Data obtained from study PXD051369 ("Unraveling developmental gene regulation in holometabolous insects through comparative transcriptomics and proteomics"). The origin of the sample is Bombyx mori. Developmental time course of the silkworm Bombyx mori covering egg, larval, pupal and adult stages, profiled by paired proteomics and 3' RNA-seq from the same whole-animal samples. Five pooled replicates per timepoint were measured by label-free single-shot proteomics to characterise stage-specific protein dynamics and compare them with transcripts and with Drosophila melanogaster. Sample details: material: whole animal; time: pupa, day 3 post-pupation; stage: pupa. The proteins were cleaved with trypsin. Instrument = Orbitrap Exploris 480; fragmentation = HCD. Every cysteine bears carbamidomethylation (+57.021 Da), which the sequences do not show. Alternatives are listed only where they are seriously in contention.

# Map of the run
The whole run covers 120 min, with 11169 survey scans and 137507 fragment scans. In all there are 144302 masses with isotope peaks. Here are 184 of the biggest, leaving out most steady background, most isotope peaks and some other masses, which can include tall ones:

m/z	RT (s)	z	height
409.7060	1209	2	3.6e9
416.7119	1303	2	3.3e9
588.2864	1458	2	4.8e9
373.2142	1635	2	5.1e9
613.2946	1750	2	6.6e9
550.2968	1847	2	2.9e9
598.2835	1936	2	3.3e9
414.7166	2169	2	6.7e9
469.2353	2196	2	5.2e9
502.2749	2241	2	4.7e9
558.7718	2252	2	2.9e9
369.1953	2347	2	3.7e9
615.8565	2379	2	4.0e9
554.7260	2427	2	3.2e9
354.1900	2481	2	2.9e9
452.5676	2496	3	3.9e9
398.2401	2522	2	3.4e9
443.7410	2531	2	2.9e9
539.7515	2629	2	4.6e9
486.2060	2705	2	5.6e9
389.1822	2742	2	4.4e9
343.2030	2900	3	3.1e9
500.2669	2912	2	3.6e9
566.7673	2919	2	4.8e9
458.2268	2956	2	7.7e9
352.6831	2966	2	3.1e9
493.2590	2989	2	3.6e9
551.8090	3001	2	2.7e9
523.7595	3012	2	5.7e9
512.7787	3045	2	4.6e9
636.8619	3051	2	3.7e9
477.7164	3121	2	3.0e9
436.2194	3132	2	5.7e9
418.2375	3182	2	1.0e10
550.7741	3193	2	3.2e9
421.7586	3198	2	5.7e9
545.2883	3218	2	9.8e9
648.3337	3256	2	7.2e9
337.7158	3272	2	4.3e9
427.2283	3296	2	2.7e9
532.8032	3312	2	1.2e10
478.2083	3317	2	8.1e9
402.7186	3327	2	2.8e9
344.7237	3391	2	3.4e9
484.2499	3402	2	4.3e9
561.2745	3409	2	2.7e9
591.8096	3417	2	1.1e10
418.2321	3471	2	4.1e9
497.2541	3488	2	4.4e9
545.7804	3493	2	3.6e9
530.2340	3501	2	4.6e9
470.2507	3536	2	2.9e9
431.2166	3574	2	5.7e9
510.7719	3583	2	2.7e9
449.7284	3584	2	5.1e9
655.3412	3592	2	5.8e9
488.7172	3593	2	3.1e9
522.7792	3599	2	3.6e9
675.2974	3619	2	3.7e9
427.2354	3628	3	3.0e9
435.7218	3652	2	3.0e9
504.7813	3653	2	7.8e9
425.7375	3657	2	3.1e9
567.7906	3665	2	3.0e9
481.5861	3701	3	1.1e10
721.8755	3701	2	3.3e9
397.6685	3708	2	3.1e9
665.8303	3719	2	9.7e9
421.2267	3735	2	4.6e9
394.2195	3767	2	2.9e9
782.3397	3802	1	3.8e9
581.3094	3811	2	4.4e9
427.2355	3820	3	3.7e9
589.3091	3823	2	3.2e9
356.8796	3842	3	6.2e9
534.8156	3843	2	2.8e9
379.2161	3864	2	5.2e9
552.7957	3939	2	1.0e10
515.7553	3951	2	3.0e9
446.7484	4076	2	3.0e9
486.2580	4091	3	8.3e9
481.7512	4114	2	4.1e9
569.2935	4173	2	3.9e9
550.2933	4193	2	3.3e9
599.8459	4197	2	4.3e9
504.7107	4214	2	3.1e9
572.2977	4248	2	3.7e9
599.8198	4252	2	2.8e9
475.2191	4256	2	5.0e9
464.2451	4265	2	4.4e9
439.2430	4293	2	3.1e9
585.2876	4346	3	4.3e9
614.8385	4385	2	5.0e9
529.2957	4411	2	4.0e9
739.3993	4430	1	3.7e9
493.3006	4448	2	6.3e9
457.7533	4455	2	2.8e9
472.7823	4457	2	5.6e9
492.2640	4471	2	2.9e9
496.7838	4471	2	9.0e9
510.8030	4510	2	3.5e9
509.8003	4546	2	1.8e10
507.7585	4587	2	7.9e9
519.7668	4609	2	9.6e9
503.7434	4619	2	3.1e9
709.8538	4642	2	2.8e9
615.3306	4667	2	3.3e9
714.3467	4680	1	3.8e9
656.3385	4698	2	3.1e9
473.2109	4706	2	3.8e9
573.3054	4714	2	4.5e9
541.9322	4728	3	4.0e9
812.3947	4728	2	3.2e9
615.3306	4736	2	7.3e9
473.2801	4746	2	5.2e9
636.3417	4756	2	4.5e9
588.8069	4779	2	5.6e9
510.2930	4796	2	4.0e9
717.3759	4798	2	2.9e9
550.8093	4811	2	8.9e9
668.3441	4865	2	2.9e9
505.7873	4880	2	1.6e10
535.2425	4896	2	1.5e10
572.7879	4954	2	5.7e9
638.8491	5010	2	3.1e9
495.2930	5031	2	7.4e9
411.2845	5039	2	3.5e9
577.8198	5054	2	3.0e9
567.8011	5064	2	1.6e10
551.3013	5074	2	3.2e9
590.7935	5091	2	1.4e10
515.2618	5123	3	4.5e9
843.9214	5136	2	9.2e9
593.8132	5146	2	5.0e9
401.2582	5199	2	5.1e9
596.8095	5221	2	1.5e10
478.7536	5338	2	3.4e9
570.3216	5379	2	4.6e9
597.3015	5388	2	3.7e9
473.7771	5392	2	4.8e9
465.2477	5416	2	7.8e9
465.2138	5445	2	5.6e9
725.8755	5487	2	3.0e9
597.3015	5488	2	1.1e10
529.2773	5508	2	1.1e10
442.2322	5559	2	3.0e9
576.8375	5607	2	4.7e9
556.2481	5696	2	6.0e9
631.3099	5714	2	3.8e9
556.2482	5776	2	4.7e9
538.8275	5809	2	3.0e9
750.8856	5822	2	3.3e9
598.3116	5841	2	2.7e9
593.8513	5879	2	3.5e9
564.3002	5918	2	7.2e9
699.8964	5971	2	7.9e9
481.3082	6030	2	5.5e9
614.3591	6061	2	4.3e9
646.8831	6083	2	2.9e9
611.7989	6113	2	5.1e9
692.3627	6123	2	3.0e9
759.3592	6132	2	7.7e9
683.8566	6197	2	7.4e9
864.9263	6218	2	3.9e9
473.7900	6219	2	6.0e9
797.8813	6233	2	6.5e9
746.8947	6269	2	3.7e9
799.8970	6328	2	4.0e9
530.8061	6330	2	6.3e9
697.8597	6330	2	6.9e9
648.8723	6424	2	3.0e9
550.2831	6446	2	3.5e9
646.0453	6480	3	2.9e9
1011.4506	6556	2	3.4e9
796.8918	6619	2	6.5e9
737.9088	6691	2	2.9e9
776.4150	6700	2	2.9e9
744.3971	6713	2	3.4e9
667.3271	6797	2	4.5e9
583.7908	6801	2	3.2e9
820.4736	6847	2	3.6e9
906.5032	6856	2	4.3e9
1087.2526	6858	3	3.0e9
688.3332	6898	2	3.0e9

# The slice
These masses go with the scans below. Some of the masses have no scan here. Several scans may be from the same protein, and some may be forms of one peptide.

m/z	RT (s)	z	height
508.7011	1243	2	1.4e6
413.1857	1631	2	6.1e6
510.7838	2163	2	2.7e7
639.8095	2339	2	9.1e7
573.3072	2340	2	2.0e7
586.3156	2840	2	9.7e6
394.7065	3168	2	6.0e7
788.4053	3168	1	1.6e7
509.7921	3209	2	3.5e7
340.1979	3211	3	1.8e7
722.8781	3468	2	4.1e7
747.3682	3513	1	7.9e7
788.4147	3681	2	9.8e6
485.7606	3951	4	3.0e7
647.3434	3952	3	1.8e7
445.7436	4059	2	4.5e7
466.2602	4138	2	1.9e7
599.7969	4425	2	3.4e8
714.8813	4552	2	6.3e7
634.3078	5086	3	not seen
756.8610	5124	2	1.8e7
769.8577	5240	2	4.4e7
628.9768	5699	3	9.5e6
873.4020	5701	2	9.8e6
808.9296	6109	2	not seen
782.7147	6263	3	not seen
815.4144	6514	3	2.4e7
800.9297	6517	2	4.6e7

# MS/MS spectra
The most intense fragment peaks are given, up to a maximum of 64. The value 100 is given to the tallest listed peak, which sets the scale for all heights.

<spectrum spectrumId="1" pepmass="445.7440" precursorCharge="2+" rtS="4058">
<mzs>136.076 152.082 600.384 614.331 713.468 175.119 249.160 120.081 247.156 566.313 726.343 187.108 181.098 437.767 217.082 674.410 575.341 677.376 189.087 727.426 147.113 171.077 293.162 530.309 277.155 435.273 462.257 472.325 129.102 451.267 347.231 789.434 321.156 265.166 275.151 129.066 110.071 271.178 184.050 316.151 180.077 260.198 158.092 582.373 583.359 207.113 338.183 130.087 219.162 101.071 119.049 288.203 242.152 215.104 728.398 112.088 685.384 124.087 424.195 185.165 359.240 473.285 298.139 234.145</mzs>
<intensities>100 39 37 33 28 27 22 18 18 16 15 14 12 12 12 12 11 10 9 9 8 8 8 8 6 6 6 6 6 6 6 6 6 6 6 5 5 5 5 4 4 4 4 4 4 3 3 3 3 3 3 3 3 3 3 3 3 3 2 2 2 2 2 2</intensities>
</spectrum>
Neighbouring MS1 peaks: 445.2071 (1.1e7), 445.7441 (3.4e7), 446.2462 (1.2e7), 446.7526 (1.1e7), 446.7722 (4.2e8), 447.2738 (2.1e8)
Hits:
#1 TDVLDSLK | very likely, 90%
Source protein: alanine transaminase (A0A8R2LY49)
Marked peaks:
147.113,y1
260.198,y2
347.231,y3
462.257,y4
575.341,y5
674.410,y6
789.434,y7
217.082,b2
316.151,b3
129.102,y1-H2O
130.087,y1-NH3
298.139,b3-H2O
189.087,a2

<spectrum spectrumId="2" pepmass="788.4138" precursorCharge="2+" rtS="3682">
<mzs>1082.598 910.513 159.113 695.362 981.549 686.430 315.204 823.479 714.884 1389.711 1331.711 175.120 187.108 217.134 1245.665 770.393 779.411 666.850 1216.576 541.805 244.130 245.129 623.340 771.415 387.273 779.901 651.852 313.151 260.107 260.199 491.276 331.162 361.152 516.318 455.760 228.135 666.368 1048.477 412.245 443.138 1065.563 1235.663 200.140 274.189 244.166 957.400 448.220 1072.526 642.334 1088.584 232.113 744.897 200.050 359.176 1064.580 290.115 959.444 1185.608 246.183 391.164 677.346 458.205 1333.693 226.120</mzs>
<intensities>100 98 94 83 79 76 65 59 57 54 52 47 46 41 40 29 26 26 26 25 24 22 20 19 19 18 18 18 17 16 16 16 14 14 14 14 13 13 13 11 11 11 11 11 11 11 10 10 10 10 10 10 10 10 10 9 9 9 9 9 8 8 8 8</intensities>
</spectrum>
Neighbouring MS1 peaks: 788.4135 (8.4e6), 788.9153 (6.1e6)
Hits:
#1 SVGSYTASHGIELVR | near certain, 99%
Source protein: alanine transaminase (A0A8R2LY49)
Marked peaks:
175.120,y1
274.189,y2
387.273,y3
516.318,y4
823.479,y7
412.245,y7(2+)
910.513,y8
455.760,y8(2+)
981.549,y9
491.276,y9(2+)
1082.598,y10
541.805,y10(2+)
1245.665,y11
623.340,y11(2+)
666.850,y12(2+)
1389.711,y13
695.362,y13(2+)
744.897,y14(2+)
187.108,b2
244.130,b3
331.162,b4
1064.580,y10-H2O
1065.563,y10-NH3
226.120,b3-H2O
313.151,b4-H2O
159.113,a2
779.411,precursor-H2O(2+)
779.901,precursor-NH3(2+)

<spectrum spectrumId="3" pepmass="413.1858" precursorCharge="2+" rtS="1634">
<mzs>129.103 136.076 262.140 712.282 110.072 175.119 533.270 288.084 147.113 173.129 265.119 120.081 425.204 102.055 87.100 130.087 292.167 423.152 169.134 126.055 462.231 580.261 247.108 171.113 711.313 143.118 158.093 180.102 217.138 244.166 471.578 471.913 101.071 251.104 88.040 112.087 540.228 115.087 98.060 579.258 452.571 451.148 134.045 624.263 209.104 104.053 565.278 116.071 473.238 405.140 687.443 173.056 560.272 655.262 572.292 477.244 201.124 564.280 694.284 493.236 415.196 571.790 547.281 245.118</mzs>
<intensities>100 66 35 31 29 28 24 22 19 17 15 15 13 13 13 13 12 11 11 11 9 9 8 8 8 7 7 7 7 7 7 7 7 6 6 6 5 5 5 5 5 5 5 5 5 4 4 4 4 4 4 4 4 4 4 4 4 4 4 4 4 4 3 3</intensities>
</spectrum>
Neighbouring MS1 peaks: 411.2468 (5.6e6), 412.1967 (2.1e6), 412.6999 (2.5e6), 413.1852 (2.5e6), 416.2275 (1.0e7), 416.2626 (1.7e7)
Hits:
#1 LGDDYKD | likely, 75%
#2 IGDDYKD | long shot, 15%
Source protein: alanine transaminase (A0A8R2LY49)
Marked peaks, taking the likeliest candidate:
134.045,y1
262.140,y2
425.204,y3
540.228,y4
655.262,y5
712.282,y6
171.113,b2
143.118,a2
288.084,internal GDD
451.148,internal GDDY
88.040,D immonium
136.076,Y immonium

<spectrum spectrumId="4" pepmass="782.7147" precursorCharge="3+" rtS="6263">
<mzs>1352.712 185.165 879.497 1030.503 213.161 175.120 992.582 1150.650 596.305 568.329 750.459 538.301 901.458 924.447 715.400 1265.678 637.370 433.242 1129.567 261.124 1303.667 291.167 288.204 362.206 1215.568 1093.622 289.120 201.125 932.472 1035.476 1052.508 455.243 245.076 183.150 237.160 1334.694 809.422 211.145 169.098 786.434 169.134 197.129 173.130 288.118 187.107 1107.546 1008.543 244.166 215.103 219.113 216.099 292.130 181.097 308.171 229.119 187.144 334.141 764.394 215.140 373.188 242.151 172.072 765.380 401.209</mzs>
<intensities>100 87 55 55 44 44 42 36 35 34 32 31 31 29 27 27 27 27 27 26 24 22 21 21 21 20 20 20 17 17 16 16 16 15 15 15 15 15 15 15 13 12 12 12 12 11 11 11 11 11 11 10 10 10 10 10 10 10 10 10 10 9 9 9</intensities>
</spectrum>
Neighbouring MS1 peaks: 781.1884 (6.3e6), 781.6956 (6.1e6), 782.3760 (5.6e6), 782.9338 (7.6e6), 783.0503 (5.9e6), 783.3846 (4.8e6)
Hits:
#1 HGLFLFADEVYQDNVYAAGSK as its M+2 isotope | near certain, 99%
Source protein: alanine transaminase (A0A8R2LY49)
Marked peaks:
291.167,y3
362.206,y4
433.242,y5
596.305,y6
809.422,y8
924.447,y9
1052.508,y10
1215.568,y11
308.171,b3
455.243,b4
568.329,b5
715.400,b6
786.434,b7
901.458,b8
1030.503,b9
1129.567,b10
1035.476,y10-NH3
216.099,internal AGS
334.141,internal FAD

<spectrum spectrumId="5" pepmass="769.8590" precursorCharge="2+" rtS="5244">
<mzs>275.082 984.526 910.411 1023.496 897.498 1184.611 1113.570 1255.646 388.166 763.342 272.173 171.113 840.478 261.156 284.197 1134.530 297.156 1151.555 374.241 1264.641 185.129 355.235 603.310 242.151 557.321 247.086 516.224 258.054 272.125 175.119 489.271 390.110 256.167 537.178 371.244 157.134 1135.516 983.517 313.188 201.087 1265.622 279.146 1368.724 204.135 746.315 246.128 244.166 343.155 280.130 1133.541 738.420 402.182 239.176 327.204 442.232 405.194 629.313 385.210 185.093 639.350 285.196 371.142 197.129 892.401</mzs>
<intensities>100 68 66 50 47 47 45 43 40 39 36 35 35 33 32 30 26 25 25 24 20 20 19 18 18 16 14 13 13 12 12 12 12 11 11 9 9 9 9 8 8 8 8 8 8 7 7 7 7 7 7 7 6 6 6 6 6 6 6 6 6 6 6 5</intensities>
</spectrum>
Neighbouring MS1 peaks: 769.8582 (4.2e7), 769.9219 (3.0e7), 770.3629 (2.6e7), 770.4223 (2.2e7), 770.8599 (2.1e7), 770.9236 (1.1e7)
Hits:
#1 NCLQLFCNDLGGK | near certain, 99%
Source protein: alanine transaminase (A0A8R2LY49)
Marked peaks:
204.135,y2
261.156,y3
374.241,y4
489.271,y5
603.310,y6
763.342,y7
910.411,y8
1023.496,y9
1151.555,y10
1264.641,y11
275.082,b2
388.166,b3
516.224,b4
629.313,b5
746.315,y7-NH3
892.401,y8-H2O
1133.541,y10-H2O
1134.530,y10-NH3
258.054,b2-NH3
371.142,b3-NH3
247.086,a2
242.151,internal LQ
390.110,internal CND
402.182,internal CLQ
537.178,internal FCND
Looks chimeric with: AVIAAESGPSVWVPR (2+), giving b2 171.113, y1 175.119, y2 272.173, b3 284.197, b4 355.235, y3 371.244, y4 557.321, y7 840.478, y8 897.498, y9 984.526, y10 1113.570, y11 1184.611, y12 1255.646, y13 1368.724

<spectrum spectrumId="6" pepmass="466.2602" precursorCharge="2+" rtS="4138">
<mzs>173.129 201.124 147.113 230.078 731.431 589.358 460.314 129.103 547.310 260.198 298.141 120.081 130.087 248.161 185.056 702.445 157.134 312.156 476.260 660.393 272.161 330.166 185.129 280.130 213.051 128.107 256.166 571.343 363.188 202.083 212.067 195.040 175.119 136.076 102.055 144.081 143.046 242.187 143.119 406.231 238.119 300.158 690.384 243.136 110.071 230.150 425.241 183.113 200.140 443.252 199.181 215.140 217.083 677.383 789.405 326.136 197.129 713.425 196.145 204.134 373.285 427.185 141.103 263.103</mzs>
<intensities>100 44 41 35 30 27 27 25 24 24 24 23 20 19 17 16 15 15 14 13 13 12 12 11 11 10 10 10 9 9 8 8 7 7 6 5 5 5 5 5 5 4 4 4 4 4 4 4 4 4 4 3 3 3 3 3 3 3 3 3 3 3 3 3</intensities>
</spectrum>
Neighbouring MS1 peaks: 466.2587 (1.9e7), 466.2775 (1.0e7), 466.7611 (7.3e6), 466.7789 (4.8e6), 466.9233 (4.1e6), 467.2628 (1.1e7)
Hits:
#1 DNIESIIK | near certain, 99%
Source protein: alanine transaminase (A0A8R2LY49)
Marked peaks:
147.113,y1
260.198,y2
373.285,y3
460.314,y4
589.358,y5
702.445,y6
230.078,b2
129.103,y1-H2O
130.087,y1-NH3
242.187,y2-H2O
571.343,y5-H2O
212.067,b2-H2O
213.051,b2-NH3
326.136,b3-NH3
202.083,a2
312.156,internal IES-H2O
330.166,internal IES
443.252,internal IESI
102.055,E immonium

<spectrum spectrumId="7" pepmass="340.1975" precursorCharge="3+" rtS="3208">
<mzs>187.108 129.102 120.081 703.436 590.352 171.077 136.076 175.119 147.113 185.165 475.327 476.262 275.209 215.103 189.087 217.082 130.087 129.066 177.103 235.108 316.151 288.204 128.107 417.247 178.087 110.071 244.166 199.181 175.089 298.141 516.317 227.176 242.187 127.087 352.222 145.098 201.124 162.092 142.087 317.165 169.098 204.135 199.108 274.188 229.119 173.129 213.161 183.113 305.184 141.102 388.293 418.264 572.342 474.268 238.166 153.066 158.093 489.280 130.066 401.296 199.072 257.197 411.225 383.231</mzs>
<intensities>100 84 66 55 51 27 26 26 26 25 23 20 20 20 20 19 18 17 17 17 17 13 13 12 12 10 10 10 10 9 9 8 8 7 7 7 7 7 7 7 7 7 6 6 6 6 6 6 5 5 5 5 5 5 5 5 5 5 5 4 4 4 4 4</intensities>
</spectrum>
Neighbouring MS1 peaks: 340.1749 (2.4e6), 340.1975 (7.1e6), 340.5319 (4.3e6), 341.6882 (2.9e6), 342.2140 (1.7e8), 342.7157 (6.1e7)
Against scan 1, this peptide measures about 128.10 Da heavier. The peaks in common include that scan's b2, b3 and y1. Shifted by that mass: that scan's y2 to 388.293 (y3 here), y3 to 475.327 (y4 here), y4 to 590.352 (y5 here), y5 to 703.436 (y6 here).
Hits:
#1 TDVLDSLKK | near certain, 99%
Source protein: alanine transaminase (A0A8R2LY49)
Marked peaks:
147.113,y1
275.209,y2
388.293,y3
475.327,y4
238.166,y4(2+)
590.352,y5
703.436,y6
352.222,y6(2+)
217.082,b2
316.151,b3
129.102,y1-H2O
130.087,y1-NH3
257.197,y2-H2O
572.342,y5-H2O
199.072,b2-H2O
298.141,b3-H2O
411.225,b4-H2O
189.087,a2

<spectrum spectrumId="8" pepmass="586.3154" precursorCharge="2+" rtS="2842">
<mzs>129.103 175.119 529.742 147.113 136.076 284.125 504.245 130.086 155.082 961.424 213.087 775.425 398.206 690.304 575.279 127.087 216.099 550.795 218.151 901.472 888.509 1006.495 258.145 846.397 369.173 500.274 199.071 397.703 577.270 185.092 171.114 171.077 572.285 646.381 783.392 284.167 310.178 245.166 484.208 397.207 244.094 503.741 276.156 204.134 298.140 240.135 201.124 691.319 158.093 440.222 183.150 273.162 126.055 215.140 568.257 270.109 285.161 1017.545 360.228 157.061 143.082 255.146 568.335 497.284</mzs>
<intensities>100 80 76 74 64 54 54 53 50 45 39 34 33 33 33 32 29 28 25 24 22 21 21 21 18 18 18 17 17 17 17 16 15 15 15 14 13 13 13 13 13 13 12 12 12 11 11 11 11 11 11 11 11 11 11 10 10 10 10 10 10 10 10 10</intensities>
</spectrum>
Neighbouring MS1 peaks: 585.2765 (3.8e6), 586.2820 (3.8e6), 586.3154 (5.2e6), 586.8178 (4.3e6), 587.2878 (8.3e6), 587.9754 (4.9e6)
Hits:
#1 [Delta:H(2)C(2)]-AGEIEKELEK | toss-up, 50%
Source protein: alanine transaminase (A0A8R2LY49), if the peptide is right
Marked peaks:
147.113,y1
276.156,y2
646.381,y5
775.425,y6
888.509,y7
1017.545,y8
155.082,b2
284.125,b3
397.207,b4
783.392,b7
129.103,y1-H2O
130.086,y1-NH3
258.145,y2-H2O
500.274,y4-H2O
440.222,b8-NH3(2+)
127.087,a2

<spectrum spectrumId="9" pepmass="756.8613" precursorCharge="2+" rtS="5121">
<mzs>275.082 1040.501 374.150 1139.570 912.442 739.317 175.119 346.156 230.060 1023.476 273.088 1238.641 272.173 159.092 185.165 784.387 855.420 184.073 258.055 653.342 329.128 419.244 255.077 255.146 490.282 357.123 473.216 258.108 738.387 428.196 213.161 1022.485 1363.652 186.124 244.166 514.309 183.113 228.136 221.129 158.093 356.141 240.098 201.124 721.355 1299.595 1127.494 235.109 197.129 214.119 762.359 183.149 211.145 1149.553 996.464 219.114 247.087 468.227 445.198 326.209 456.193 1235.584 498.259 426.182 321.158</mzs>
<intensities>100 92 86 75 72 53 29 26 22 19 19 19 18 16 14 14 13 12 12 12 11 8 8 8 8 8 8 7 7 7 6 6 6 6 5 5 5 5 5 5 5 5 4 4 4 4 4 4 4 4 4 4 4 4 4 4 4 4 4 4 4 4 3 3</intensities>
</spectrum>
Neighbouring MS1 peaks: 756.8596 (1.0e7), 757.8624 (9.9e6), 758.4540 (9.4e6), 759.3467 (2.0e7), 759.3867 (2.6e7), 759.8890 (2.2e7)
Hits:
#1 CNVVQGAMYAFPR | near certain, 99%
Source protein: alanine transaminase (A0A8R2LY49)
Marked peaks:
175.119,y1
272.173,y2
419.244,y3
490.282,y4
653.342,y5
784.387,y6
855.420,y7
912.442,y8
1040.501,y9
1139.570,y10
1238.641,y11
275.082,b2
374.150,b3
473.216,b4
158.093,y1-NH3
255.146,y2-NH3
1023.476,y9-NH3
258.055,b2-NH3
356.141,b3-H2O
357.123,b3-NH3
456.193,b4-NH3
247.087,a2
346.156,a3
186.124,internal NV-CO
214.119,internal NV
219.114,internal AF
228.136,internal VQ
235.109,internal YA

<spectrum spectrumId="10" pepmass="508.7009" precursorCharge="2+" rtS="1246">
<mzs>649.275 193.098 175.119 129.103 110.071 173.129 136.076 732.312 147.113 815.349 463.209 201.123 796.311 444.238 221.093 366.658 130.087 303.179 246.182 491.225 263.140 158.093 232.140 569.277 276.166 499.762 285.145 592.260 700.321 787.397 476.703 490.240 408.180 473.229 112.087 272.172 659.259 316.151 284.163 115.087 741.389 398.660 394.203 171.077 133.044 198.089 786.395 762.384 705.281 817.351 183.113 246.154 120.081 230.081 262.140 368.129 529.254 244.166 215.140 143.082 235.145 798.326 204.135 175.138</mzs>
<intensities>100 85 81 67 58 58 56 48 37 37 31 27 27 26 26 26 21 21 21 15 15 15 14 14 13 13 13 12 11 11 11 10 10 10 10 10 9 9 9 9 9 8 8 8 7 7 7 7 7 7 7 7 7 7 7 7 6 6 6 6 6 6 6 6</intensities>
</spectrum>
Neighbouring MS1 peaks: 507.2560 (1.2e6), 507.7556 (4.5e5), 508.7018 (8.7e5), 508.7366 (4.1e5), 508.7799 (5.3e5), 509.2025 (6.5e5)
Hits:
#1 GYM[Oxidation]GECGAR | near certain, 99%
Source protein: alanine transaminase (A0A8R2LY49)
Marked peaks:
175.119,y1
246.154,y2
303.179,y3
463.209,y4
592.260,y5
649.275,y6
796.311,y7
398.660,y7(2+)
221.093,b2
368.129,b3
158.093,y1-NH3
732.312,y7-CH4SO
366.658,y7-CH4SO(2+)
193.098,a2
476.703,precursor-CH4SO(2+)
112.087,R-NH3 immonium
133.044,C(cam) immonium
136.076,Y immonium

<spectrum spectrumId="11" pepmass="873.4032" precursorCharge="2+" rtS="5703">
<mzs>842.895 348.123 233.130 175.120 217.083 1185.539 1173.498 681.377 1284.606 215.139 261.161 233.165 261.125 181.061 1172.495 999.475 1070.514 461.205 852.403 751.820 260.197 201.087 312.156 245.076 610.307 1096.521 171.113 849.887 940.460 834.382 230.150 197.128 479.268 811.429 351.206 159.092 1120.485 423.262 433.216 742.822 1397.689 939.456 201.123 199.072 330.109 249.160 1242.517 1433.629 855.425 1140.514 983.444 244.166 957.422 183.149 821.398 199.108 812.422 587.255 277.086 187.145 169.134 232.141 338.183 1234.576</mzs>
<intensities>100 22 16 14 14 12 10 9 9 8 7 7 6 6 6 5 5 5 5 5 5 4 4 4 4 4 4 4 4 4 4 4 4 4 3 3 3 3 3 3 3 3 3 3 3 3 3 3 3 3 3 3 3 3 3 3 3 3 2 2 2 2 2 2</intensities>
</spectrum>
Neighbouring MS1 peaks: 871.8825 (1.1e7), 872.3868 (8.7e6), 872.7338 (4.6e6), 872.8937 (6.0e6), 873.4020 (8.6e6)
Hits:
#1 AEM[Oxidation]IVDAFNQMQGFK as its M+1 isotope | very likely, 90%
Source protein: alanine transaminase (A0A8R2LY49)
Marked peaks:
351.206,y3
479.268,y4
610.307,y5
852.403,y7
999.475,y8
1070.514,y9
1185.539,y10
1284.606,y11
1397.689,y12
201.087,b2
348.123,b3
461.205,b4
330.109,b3-H2O
1433.629,b13-H2O

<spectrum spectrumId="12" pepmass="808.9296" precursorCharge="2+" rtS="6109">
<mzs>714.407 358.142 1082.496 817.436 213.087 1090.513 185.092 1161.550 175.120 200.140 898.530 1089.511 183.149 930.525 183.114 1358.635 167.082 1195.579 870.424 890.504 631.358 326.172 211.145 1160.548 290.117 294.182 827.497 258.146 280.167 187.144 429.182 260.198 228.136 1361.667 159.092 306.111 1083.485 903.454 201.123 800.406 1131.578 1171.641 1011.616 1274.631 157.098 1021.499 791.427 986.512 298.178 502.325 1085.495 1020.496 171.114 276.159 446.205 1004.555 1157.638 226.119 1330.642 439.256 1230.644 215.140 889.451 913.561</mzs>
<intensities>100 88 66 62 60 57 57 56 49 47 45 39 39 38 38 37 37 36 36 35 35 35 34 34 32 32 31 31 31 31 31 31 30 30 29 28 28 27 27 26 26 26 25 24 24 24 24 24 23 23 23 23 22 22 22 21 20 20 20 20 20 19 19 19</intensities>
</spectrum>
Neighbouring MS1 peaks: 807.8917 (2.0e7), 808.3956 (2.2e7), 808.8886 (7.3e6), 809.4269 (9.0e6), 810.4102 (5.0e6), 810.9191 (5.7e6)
Hits:
#1 QVM[Oxidation]ACLALPDLIEK | very likely, 90%
Source protein: alanine transaminase (A0A8R2LY49)
Marked peaks:
276.159,y2
502.325,y4
714.407,y6
827.497,y7
898.530,y8
1011.616,y9
1171.641,y10
228.136,b2
446.205,b4
903.454,b8
258.146,y2-H2O
358.142,b3-NH3
429.182,b4-NH3
200.140,a2
800.406,precursor-NH3(2+)
326.172,internal LPD
439.256,internal LPDL

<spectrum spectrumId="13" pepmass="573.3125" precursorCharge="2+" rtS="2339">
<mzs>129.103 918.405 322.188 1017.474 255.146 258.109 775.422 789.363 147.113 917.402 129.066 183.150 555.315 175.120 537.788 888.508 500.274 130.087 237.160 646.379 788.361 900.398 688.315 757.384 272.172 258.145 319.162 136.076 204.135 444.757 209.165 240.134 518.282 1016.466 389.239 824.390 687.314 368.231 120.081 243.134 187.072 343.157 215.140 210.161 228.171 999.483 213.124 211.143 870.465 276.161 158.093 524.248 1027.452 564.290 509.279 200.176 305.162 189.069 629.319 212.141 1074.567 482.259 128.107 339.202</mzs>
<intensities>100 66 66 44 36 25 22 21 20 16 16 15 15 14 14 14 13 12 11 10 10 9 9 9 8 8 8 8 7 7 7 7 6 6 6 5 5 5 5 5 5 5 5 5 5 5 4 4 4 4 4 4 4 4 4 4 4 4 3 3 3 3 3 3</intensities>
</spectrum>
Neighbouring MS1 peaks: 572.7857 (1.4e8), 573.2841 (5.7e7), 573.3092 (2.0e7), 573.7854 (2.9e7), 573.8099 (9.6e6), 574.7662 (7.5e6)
Hits:
#1 AGEIEKELEK | very likely, 90%
Source protein: alanine transaminase (A0A8R2LY49)
Marked peaks:
147.113,y1
276.161,y2
389.239,y3
518.282,y4
646.379,y5
775.422,y6
888.508,y7
444.757,y7(2+)
509.279,y8(2+)
1074.567,y9
537.788,y9(2+)
129.066,b2
258.109,b3
757.384,b7
870.465,b8
129.103,y1-H2O
130.087,y1-NH3
258.145,y2-H2O
500.274,y4-H2O
Looks chimeric with: KVETYSDFR (2+), giving y1 175.120, b2 228.171, y2 322.188, y4 524.248, y5 687.314, y6 788.361, y7 917.402, y8 1016.466

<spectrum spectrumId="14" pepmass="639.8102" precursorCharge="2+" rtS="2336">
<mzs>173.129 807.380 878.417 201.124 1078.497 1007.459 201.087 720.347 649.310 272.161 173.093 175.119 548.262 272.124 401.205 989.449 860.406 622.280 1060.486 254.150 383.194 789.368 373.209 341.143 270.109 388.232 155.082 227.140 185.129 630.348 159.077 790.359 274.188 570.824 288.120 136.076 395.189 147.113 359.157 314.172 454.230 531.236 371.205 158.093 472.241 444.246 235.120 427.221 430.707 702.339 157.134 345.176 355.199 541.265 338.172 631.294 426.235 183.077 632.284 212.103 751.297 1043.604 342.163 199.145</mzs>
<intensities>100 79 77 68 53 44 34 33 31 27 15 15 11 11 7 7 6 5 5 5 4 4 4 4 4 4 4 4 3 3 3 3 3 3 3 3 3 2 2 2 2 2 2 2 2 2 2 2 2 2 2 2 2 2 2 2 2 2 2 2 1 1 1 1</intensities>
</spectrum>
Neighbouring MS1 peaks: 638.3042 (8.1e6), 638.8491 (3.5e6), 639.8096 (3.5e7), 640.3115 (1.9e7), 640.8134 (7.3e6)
Hits:
#1 SLAEASATCNVR | near certain, 99%
Source protein: alanine transaminase (A0A8R2LY49)
Marked peaks:
175.119,y1
274.188,y2
388.232,y3
548.262,y4
649.310,y5
720.347,y6
807.380,y7
878.417,y8
1007.459,y9
1078.497,y10
201.124,b2
272.161,b3
401.205,b4
472.241,b5
158.093,y1-NH3
371.205,y3-NH3
531.236,y4-NH3
632.284,y5-NH3
702.339,y6-H2O
789.368,y7-H2O
790.359,y7-NH3
395.189,y7-H2O(2+)
860.406,y8-H2O
430.707,y8-H2O(2+)
989.449,y9-H2O
1060.486,y10-H2O
254.150,b3-H2O
383.194,b4-H2O
454.230,b5-H2O
541.265,b6-H2O
173.129,a2
373.209,a4
444.246,a5
631.294,precursor-NH3(2+)
155.082,internal AT-H2O
157.134,internal LA-CO
159.077,internal AS
173.093,internal AT
183.077,internal AE-H2O
185.129,internal LA
201.087,internal AE
270.109,internal EAS-H2O
272.124,internal AEA
288.120,internal EAS
314.172,internal LAE
359.157,internal AEAS

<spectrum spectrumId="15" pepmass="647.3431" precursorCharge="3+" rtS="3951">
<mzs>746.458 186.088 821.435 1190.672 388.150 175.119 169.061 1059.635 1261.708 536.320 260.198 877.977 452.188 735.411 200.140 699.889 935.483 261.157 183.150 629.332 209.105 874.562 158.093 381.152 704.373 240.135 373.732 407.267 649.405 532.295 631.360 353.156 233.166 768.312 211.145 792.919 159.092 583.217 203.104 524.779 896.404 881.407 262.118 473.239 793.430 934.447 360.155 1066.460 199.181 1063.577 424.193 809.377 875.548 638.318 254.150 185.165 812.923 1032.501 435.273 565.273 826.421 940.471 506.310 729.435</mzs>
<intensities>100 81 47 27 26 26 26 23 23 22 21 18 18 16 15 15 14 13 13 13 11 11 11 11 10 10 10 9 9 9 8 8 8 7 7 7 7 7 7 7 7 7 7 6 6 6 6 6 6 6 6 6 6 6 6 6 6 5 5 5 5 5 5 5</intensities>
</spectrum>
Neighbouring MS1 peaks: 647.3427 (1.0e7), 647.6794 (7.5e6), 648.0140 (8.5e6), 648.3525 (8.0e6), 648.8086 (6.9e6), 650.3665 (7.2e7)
Hits:
#1 ANIGDAHAMGQKPITFIR | near certain, 99%
Source protein: alanine transaminase (A0A8R2LY49)
Marked peaks:
175.119,y1
435.273,y3
536.320,y4
649.405,y5
746.458,y6
373.732,y6(2+)
874.562,y7
1059.635,y9
1190.672,y10
1261.708,y11
631.360,y11(2+)
699.889,y12(2+)
735.411,y13(2+)
792.919,y14(2+)
821.435,y15(2+)
877.977,y16(2+)
186.088,b2
729.435,y6-NH3
812.923,y15-NH3(2+)
169.061,b2-NH3
158.093,a2
183.150,internal PI-CO
209.105,internal AH
211.145,internal PI
381.152,internal GDAH

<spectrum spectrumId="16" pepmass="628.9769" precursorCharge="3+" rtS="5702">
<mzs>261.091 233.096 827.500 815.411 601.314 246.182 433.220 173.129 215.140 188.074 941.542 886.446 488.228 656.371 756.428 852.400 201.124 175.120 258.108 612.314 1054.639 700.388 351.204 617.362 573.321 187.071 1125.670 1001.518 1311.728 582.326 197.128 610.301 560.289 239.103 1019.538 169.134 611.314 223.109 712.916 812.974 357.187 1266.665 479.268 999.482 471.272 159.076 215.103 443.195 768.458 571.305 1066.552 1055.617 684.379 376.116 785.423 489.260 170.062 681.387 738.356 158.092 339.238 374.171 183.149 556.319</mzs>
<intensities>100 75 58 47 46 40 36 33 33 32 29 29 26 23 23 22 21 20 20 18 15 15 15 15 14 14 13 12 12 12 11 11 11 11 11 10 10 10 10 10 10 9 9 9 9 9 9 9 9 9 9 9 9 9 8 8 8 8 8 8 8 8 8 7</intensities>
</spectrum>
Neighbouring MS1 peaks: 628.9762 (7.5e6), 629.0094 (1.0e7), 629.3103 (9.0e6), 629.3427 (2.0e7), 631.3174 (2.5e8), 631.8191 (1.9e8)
Hits:
#1 RAEMIVDAFNQMQGFK | near certain, 99%
Source protein: alanine transaminase (A0A8R2LY49)
Marked peaks:
351.204,y3
479.268,y4
610.301,y5
738.356,y6
852.400,y7
999.482,y8
357.187,b3
488.228,b4
601.314,b5
700.388,b6
815.411,b7
886.446,b8
573.321,a5
Looks chimeric with: MEISLGEALNPIKQDVK (3+), giving y2 246.182, b2 261.091, y5 617.362, y7 827.500, y8 941.542, y10 1125.670, y12 1311.728

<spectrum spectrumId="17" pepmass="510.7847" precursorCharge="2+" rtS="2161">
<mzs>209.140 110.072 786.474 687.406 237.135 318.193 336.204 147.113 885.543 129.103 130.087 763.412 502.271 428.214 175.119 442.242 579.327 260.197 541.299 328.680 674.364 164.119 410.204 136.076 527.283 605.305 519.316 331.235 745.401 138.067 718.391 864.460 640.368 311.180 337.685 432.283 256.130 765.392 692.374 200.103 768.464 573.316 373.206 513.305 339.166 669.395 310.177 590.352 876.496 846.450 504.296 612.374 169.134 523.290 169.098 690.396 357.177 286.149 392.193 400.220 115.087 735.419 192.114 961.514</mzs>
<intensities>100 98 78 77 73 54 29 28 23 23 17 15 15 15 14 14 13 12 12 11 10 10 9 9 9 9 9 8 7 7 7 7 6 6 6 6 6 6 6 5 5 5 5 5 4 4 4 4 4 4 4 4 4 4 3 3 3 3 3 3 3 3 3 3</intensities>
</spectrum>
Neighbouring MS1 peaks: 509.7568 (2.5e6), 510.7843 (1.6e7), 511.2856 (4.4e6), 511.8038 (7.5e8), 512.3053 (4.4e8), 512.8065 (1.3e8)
Hits:
#1 RVADYIQR | very likely, 90%
Source protein: alanine transaminase (A0A8R2LY49)
Marked peaks:
175.119,y1
579.327,y4
765.392,y6
864.460,y7
442.242,b4
605.305,b5
718.391,b6
846.450,b7
286.149,y2-NH3
339.166,y5-NH3(2+)
690.396,a6
502.271,precursor-NH3(2+)
136.076,Y immonium

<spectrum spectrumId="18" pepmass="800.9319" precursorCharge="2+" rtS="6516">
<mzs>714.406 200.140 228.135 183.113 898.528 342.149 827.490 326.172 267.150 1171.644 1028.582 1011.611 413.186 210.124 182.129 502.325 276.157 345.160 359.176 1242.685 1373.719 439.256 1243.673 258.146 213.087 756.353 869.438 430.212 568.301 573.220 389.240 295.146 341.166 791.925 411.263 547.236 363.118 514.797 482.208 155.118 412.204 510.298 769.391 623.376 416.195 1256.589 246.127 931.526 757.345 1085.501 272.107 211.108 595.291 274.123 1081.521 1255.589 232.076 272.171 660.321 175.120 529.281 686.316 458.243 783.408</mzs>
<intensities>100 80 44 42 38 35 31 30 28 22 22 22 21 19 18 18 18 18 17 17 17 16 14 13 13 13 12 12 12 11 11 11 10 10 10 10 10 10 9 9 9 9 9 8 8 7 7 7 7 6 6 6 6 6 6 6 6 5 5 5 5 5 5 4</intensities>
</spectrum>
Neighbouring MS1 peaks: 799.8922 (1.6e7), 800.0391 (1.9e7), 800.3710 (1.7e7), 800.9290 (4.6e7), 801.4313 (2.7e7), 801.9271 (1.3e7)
Against scan 12, this peptide measures about 16.00 Da lighter. Recurring here: that scan's b2, y2, y4, y6, y7, y8, y9 and y10. Shifted by that mass: that scan's b4 to 430.212.
Hits:
#1 QVMACLALPDLIEK | very likely, 90%
Source protein: alanine transaminase (A0A8R2LY49)
Marked peaks:
276.157,y2
389.240,y3
502.325,y4
714.406,y6
827.490,y7
898.528,y8
1011.611,y9
1171.644,y10
1242.685,y11
1373.719,y12
228.135,b2
359.176,b3
430.212,b4
258.146,y2-H2O
210.124,b2-H2O
211.108,b2-NH3
341.166,b3-H2O
342.149,b3-NH3
412.204,b4-H2O
413.186,b4-NH3
573.220,b5-NH3
756.353,b7-H2O
757.345,b7-NH3
869.438,b8-H2O
1081.521,b10-H2O
200.140,a2
791.925,precursor-H2O(2+)
213.087,internal PD
232.076,internal AC
246.127,internal CL-CO
274.123,internal CL
326.172,internal LPD
345.160,internal ACL
363.118,internal MAC
416.195,internal ACLA
439.256,internal LPDL
458.243,internal CLAL
568.301,internal PDLIE

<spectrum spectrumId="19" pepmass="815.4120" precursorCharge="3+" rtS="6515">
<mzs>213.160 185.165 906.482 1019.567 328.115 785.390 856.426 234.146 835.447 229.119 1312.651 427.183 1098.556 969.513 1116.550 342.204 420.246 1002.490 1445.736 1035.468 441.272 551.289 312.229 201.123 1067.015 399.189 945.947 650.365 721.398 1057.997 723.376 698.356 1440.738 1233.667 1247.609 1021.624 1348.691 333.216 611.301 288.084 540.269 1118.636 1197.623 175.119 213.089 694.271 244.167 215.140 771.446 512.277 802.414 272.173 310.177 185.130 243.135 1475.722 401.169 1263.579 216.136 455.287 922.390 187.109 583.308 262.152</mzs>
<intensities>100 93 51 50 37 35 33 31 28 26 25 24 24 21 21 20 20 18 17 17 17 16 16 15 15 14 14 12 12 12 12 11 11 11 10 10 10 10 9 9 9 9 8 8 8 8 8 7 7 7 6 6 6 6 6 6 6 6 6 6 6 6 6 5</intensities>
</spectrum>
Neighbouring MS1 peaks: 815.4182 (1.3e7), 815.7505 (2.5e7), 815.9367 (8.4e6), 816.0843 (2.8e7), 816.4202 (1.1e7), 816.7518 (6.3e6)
Hits:
#1 VLVELGDDYKDVELASFMSVSK | near certain, 99%
Source protein: alanine transaminase (A0A8R2LY49)
Marked peaks:
234.146,y2
333.216,y3
420.246,y4
551.289,y5
698.356,y6
785.390,y7
856.426,y8
969.513,y9
1098.556,y10
1197.623,y11
1312.651,y12
1440.738,y13
802.414,y14(2+)
945.947,y17(2+)
1002.490,y18(2+)
1067.015,y19(2+)
1116.550,y20(2+)
213.160,b2
312.229,b3
441.272,b4
1247.609,b11
1475.722,b13
216.136,y2-H2O
1057.997,y19-H2O(2+)
185.165,a2
185.130,internal LA
187.109,internal SV
201.123,internal VE-CO
215.140,internal EL-CO
229.119,internal VE
243.135,internal EL
288.084,internal GDD
342.204,internal LVE
401.169,internal LGDD
455.287,internal LVEL

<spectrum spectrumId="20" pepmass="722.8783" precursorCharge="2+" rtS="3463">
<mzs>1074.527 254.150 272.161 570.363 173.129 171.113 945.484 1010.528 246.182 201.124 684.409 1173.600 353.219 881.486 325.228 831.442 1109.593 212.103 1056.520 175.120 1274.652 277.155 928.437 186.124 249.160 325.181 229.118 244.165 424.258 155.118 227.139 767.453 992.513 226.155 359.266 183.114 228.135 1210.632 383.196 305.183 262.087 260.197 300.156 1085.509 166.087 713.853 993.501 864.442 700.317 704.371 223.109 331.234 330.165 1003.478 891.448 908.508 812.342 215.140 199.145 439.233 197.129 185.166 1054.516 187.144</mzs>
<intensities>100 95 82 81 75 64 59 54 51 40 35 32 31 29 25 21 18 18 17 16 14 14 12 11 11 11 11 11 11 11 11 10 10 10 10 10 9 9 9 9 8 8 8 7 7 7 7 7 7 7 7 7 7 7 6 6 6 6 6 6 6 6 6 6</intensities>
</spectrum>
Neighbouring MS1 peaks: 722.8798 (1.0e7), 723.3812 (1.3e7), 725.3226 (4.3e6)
Hits:
#1 GLTVENM[Oxidation]NPNIVK | near certain, 99%
Source protein: alanine transaminase (A0A8R2LY49)
Marked peaks:
246.182,y2
359.266,y3
570.363,y5
684.409,y6
831.442,y7
945.484,y8
1074.527,y9
1173.600,y10
1274.652,y11
171.113,b2
272.161,b3
881.486,y8-CH4SO
1010.528,y9-CH4SO
1056.520,y9-H2O
1109.593,y10-CH4SO
254.150,b3-H2O
353.219,b4-H2O
244.165,a3
173.129,internal TV-CO
183.114,internal TV-H2O
187.144,internal LT-CO
197.129,internal LT-H2O
201.124,internal TV
212.103,internal NP
215.140,internal LT
228.135,internal NI
229.118,internal VE
262.087,internal NM[Oxidation]
330.165,internal TVE
424.258,internal PNIV
439.233,internal NPNI

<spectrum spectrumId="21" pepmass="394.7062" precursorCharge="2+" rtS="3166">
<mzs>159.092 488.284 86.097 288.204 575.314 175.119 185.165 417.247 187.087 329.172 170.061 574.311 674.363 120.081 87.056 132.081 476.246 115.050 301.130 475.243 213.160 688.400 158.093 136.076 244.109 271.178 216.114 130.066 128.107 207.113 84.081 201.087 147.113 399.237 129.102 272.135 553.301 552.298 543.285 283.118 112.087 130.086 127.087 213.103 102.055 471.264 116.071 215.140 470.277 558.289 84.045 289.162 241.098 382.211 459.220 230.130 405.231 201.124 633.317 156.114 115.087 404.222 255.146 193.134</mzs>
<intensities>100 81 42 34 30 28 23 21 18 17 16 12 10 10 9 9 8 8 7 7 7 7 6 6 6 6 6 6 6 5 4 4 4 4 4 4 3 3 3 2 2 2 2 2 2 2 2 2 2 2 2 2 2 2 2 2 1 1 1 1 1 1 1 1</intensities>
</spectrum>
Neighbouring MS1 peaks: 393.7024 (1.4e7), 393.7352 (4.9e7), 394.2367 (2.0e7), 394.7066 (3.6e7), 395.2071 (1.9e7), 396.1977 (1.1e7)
Hits:
#1 GGWAELR | very likely, 95%
Source protein: alanine transaminase (A0A8R2LY49)
Marked peaks:
175.119,y1
288.204,y2
417.247,y3
488.284,y4
674.363,y5
115.050,b2
301.130,b3
158.093,y1-NH3
271.178,y2-NH3
399.237,y3-H2O
470.277,y4-H2O
329.172,y5-NH3(2+)
283.118,b3-H2O
87.056,a2
201.087,internal AE
216.114,internal GW-CO
244.109,internal GW
84.045,E-H2O immonium
86.097,L/I immonium
102.055,E immonium
112.087,R-NH3 immonium
159.092,W immonium

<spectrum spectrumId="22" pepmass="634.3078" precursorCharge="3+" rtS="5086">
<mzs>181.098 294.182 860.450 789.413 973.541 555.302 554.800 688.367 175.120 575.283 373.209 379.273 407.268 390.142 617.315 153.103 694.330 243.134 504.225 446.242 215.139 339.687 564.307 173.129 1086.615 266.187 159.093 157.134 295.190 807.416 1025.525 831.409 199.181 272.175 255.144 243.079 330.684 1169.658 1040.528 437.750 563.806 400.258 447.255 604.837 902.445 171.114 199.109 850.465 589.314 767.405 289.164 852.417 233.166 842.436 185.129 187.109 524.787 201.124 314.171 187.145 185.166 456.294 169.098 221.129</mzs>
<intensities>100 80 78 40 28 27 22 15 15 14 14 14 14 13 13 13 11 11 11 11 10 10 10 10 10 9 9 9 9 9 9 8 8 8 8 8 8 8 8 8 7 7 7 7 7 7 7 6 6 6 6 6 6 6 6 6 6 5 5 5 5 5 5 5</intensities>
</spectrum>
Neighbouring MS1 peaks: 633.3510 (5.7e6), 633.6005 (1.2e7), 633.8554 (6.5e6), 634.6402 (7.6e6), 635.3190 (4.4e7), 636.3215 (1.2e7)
Against scan 16, the neutral mass is about 15.99 Da heavier. Shared peaks include that scan's y7. Shifted by that mass: that scan's b4 to 504.225, b5 to 617.315, b7 to 831.409, b8 to 902.445.
Hits:
#1 RAEM[Oxidation]IVDAFNQMQGFK | very likely, 90%
Source protein: alanine transaminase (A0A8R2LY49)
Marked peaks:
294.182,y2
852.417,y7
504.225,b4
617.315,b5
831.409,b7
902.445,b8
767.405,b7-CH4SO
589.314,a5

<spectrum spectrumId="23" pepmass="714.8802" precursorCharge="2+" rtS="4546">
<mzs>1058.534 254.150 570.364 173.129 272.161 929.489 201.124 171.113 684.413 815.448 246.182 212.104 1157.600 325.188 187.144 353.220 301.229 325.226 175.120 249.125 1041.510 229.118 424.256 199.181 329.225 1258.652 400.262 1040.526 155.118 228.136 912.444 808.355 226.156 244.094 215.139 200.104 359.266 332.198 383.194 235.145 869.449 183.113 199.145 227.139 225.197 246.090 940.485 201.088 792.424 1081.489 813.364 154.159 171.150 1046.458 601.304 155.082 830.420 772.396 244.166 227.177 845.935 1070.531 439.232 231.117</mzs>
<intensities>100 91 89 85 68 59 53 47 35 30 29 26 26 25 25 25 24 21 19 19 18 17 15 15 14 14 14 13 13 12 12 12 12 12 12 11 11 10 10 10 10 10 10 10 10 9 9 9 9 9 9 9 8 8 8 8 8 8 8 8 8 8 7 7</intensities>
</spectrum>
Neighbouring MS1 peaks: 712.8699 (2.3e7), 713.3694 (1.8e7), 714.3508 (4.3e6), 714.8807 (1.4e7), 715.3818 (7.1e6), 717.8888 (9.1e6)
Compared with scan 20, the neutral mass is about 16.00 Da lighter. Recurring here: scan 20's b2, b3, y2, y3, y5 and y6. Moved by the same mass: scan 20's y7 to 815.448, y8 to 929.489, y9 to 1058.534, y10 to 1157.600, y11 to 1258.652.
Hits:
#1 GLTVENMNPNIVK | near certain, 99%
Source protein: alanine transaminase (A0A8R2LY49)
Marked peaks:
246.182,y2
359.266,y3
570.364,y5
684.413,y6
815.448,y7
929.489,y8
1058.534,y9
1157.600,y10
1258.652,y11
171.113,b2
272.161,b3
1040.526,y9-H2O
1041.510,y9-NH3
254.150,b3-H2O
353.220,b4-H2O
244.166,a3
173.129,internal TV-CO
183.113,internal TV-H2O
187.144,internal LT-CO
201.124,internal TV
212.104,internal NP
215.139,internal LT
228.136,internal NI
229.118,internal VE
244.094,internal EN
246.090,internal NM
325.188,internal PNI
424.256,internal PNIV
439.232,internal NPNI

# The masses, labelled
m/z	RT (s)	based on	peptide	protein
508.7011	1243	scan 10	GYM[Oxidation]GECGAR	alanine transaminase (A0A8R2LY49)
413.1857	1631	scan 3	LGDDYKD (I or L uncertain)	alanine transaminase (A0A8R2LY49)
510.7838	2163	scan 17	RVADYIQR	alanine transaminase (A0A8R2LY49)
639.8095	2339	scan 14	SLAEASATCNVR	alanine transaminase (A0A8R2LY49)
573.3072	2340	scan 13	AGEIEKELEK	alanine transaminase (A0A8R2LY49)
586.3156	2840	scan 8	[Delta:H(2)C(2)]-AGEIEKELEK (uncertain)	alanine transaminase (A0A8R2LY49), if the peptide is right
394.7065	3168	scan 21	GGWAELR	alanine transaminase (A0A8R2LY49)
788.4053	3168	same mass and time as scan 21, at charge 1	GGWAELR	alanine transaminase (A0A8R2LY49)
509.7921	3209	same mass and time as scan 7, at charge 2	TDVLDSLKK	alanine transaminase (A0A8R2LY49)
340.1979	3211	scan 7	TDVLDSLKK	alanine transaminase (A0A8R2LY49)
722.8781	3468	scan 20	GLTVENM[Oxidation]NPNIVK	alanine transaminase (A0A8R2LY49)
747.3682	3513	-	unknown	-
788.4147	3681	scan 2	SVGSYTASHGIELVR	alanine transaminase (A0A8R2LY49)
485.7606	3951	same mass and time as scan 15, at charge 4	ANIGDAHAMGQKPITFIR	alanine transaminase (A0A8R2LY49)
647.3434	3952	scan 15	ANIGDAHAMGQKPITFIR	alanine transaminase (A0A8R2LY49)
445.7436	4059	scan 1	TDVLDSLK	alanine transaminase (A0A8R2LY49)
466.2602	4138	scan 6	DNIESIIK	alanine transaminase (A0A8R2LY49)
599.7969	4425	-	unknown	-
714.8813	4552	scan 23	GLTVENMNPNIVK	alanine transaminase (A0A8R2LY49)
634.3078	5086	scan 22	RAEM[Oxidation]IVDAFNQMQGFK	alanine transaminase (A0A8R2LY49)
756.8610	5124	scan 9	CNVVQGAMYAFPR	alanine transaminase (A0A8R2LY49)
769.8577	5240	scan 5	NCLQLFCNDLGGK	alanine transaminase (A0A8R2LY49)
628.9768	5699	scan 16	RAEMIVDAFNQMQGFK	alanine transaminase (A0A8R2LY49)
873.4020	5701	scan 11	AEM[Oxidation]IVDAFNQMQGFK as its M+1 isotope	alanine transaminase (A0A8R2LY49)
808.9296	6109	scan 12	QVM[Oxidation]ACLALPDLIEK	alanine transaminase (A0A8R2LY49)
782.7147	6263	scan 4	HGLFLFADEVYQDNVYAAGSK as its M+2 isotope	alanine transaminase (A0A8R2LY49)
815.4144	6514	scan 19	VLVELGDDYKDVELASFMSVSK	alanine transaminase (A0A8R2LY49)
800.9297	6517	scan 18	QVMACLALPDLIEK	alanine transaminase (A0A8R2LY49)

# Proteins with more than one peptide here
- Scans 1, 2, 3, 4, 5, 6, 7, 9, 10, 11, 12, 13, 14, 15, 16, 17, 18, 19, 20, 21, 22 and 23: 19 peptides of alanine transaminase (A0A8R2LY49). These scans cover residues 41-53, 66-75, 87-118, 140-154, 156-163, 186-198, 244-255, 273-280, 285-305, 312-349 and 399-436 of its 516 residues. Scan 8 may belong here too.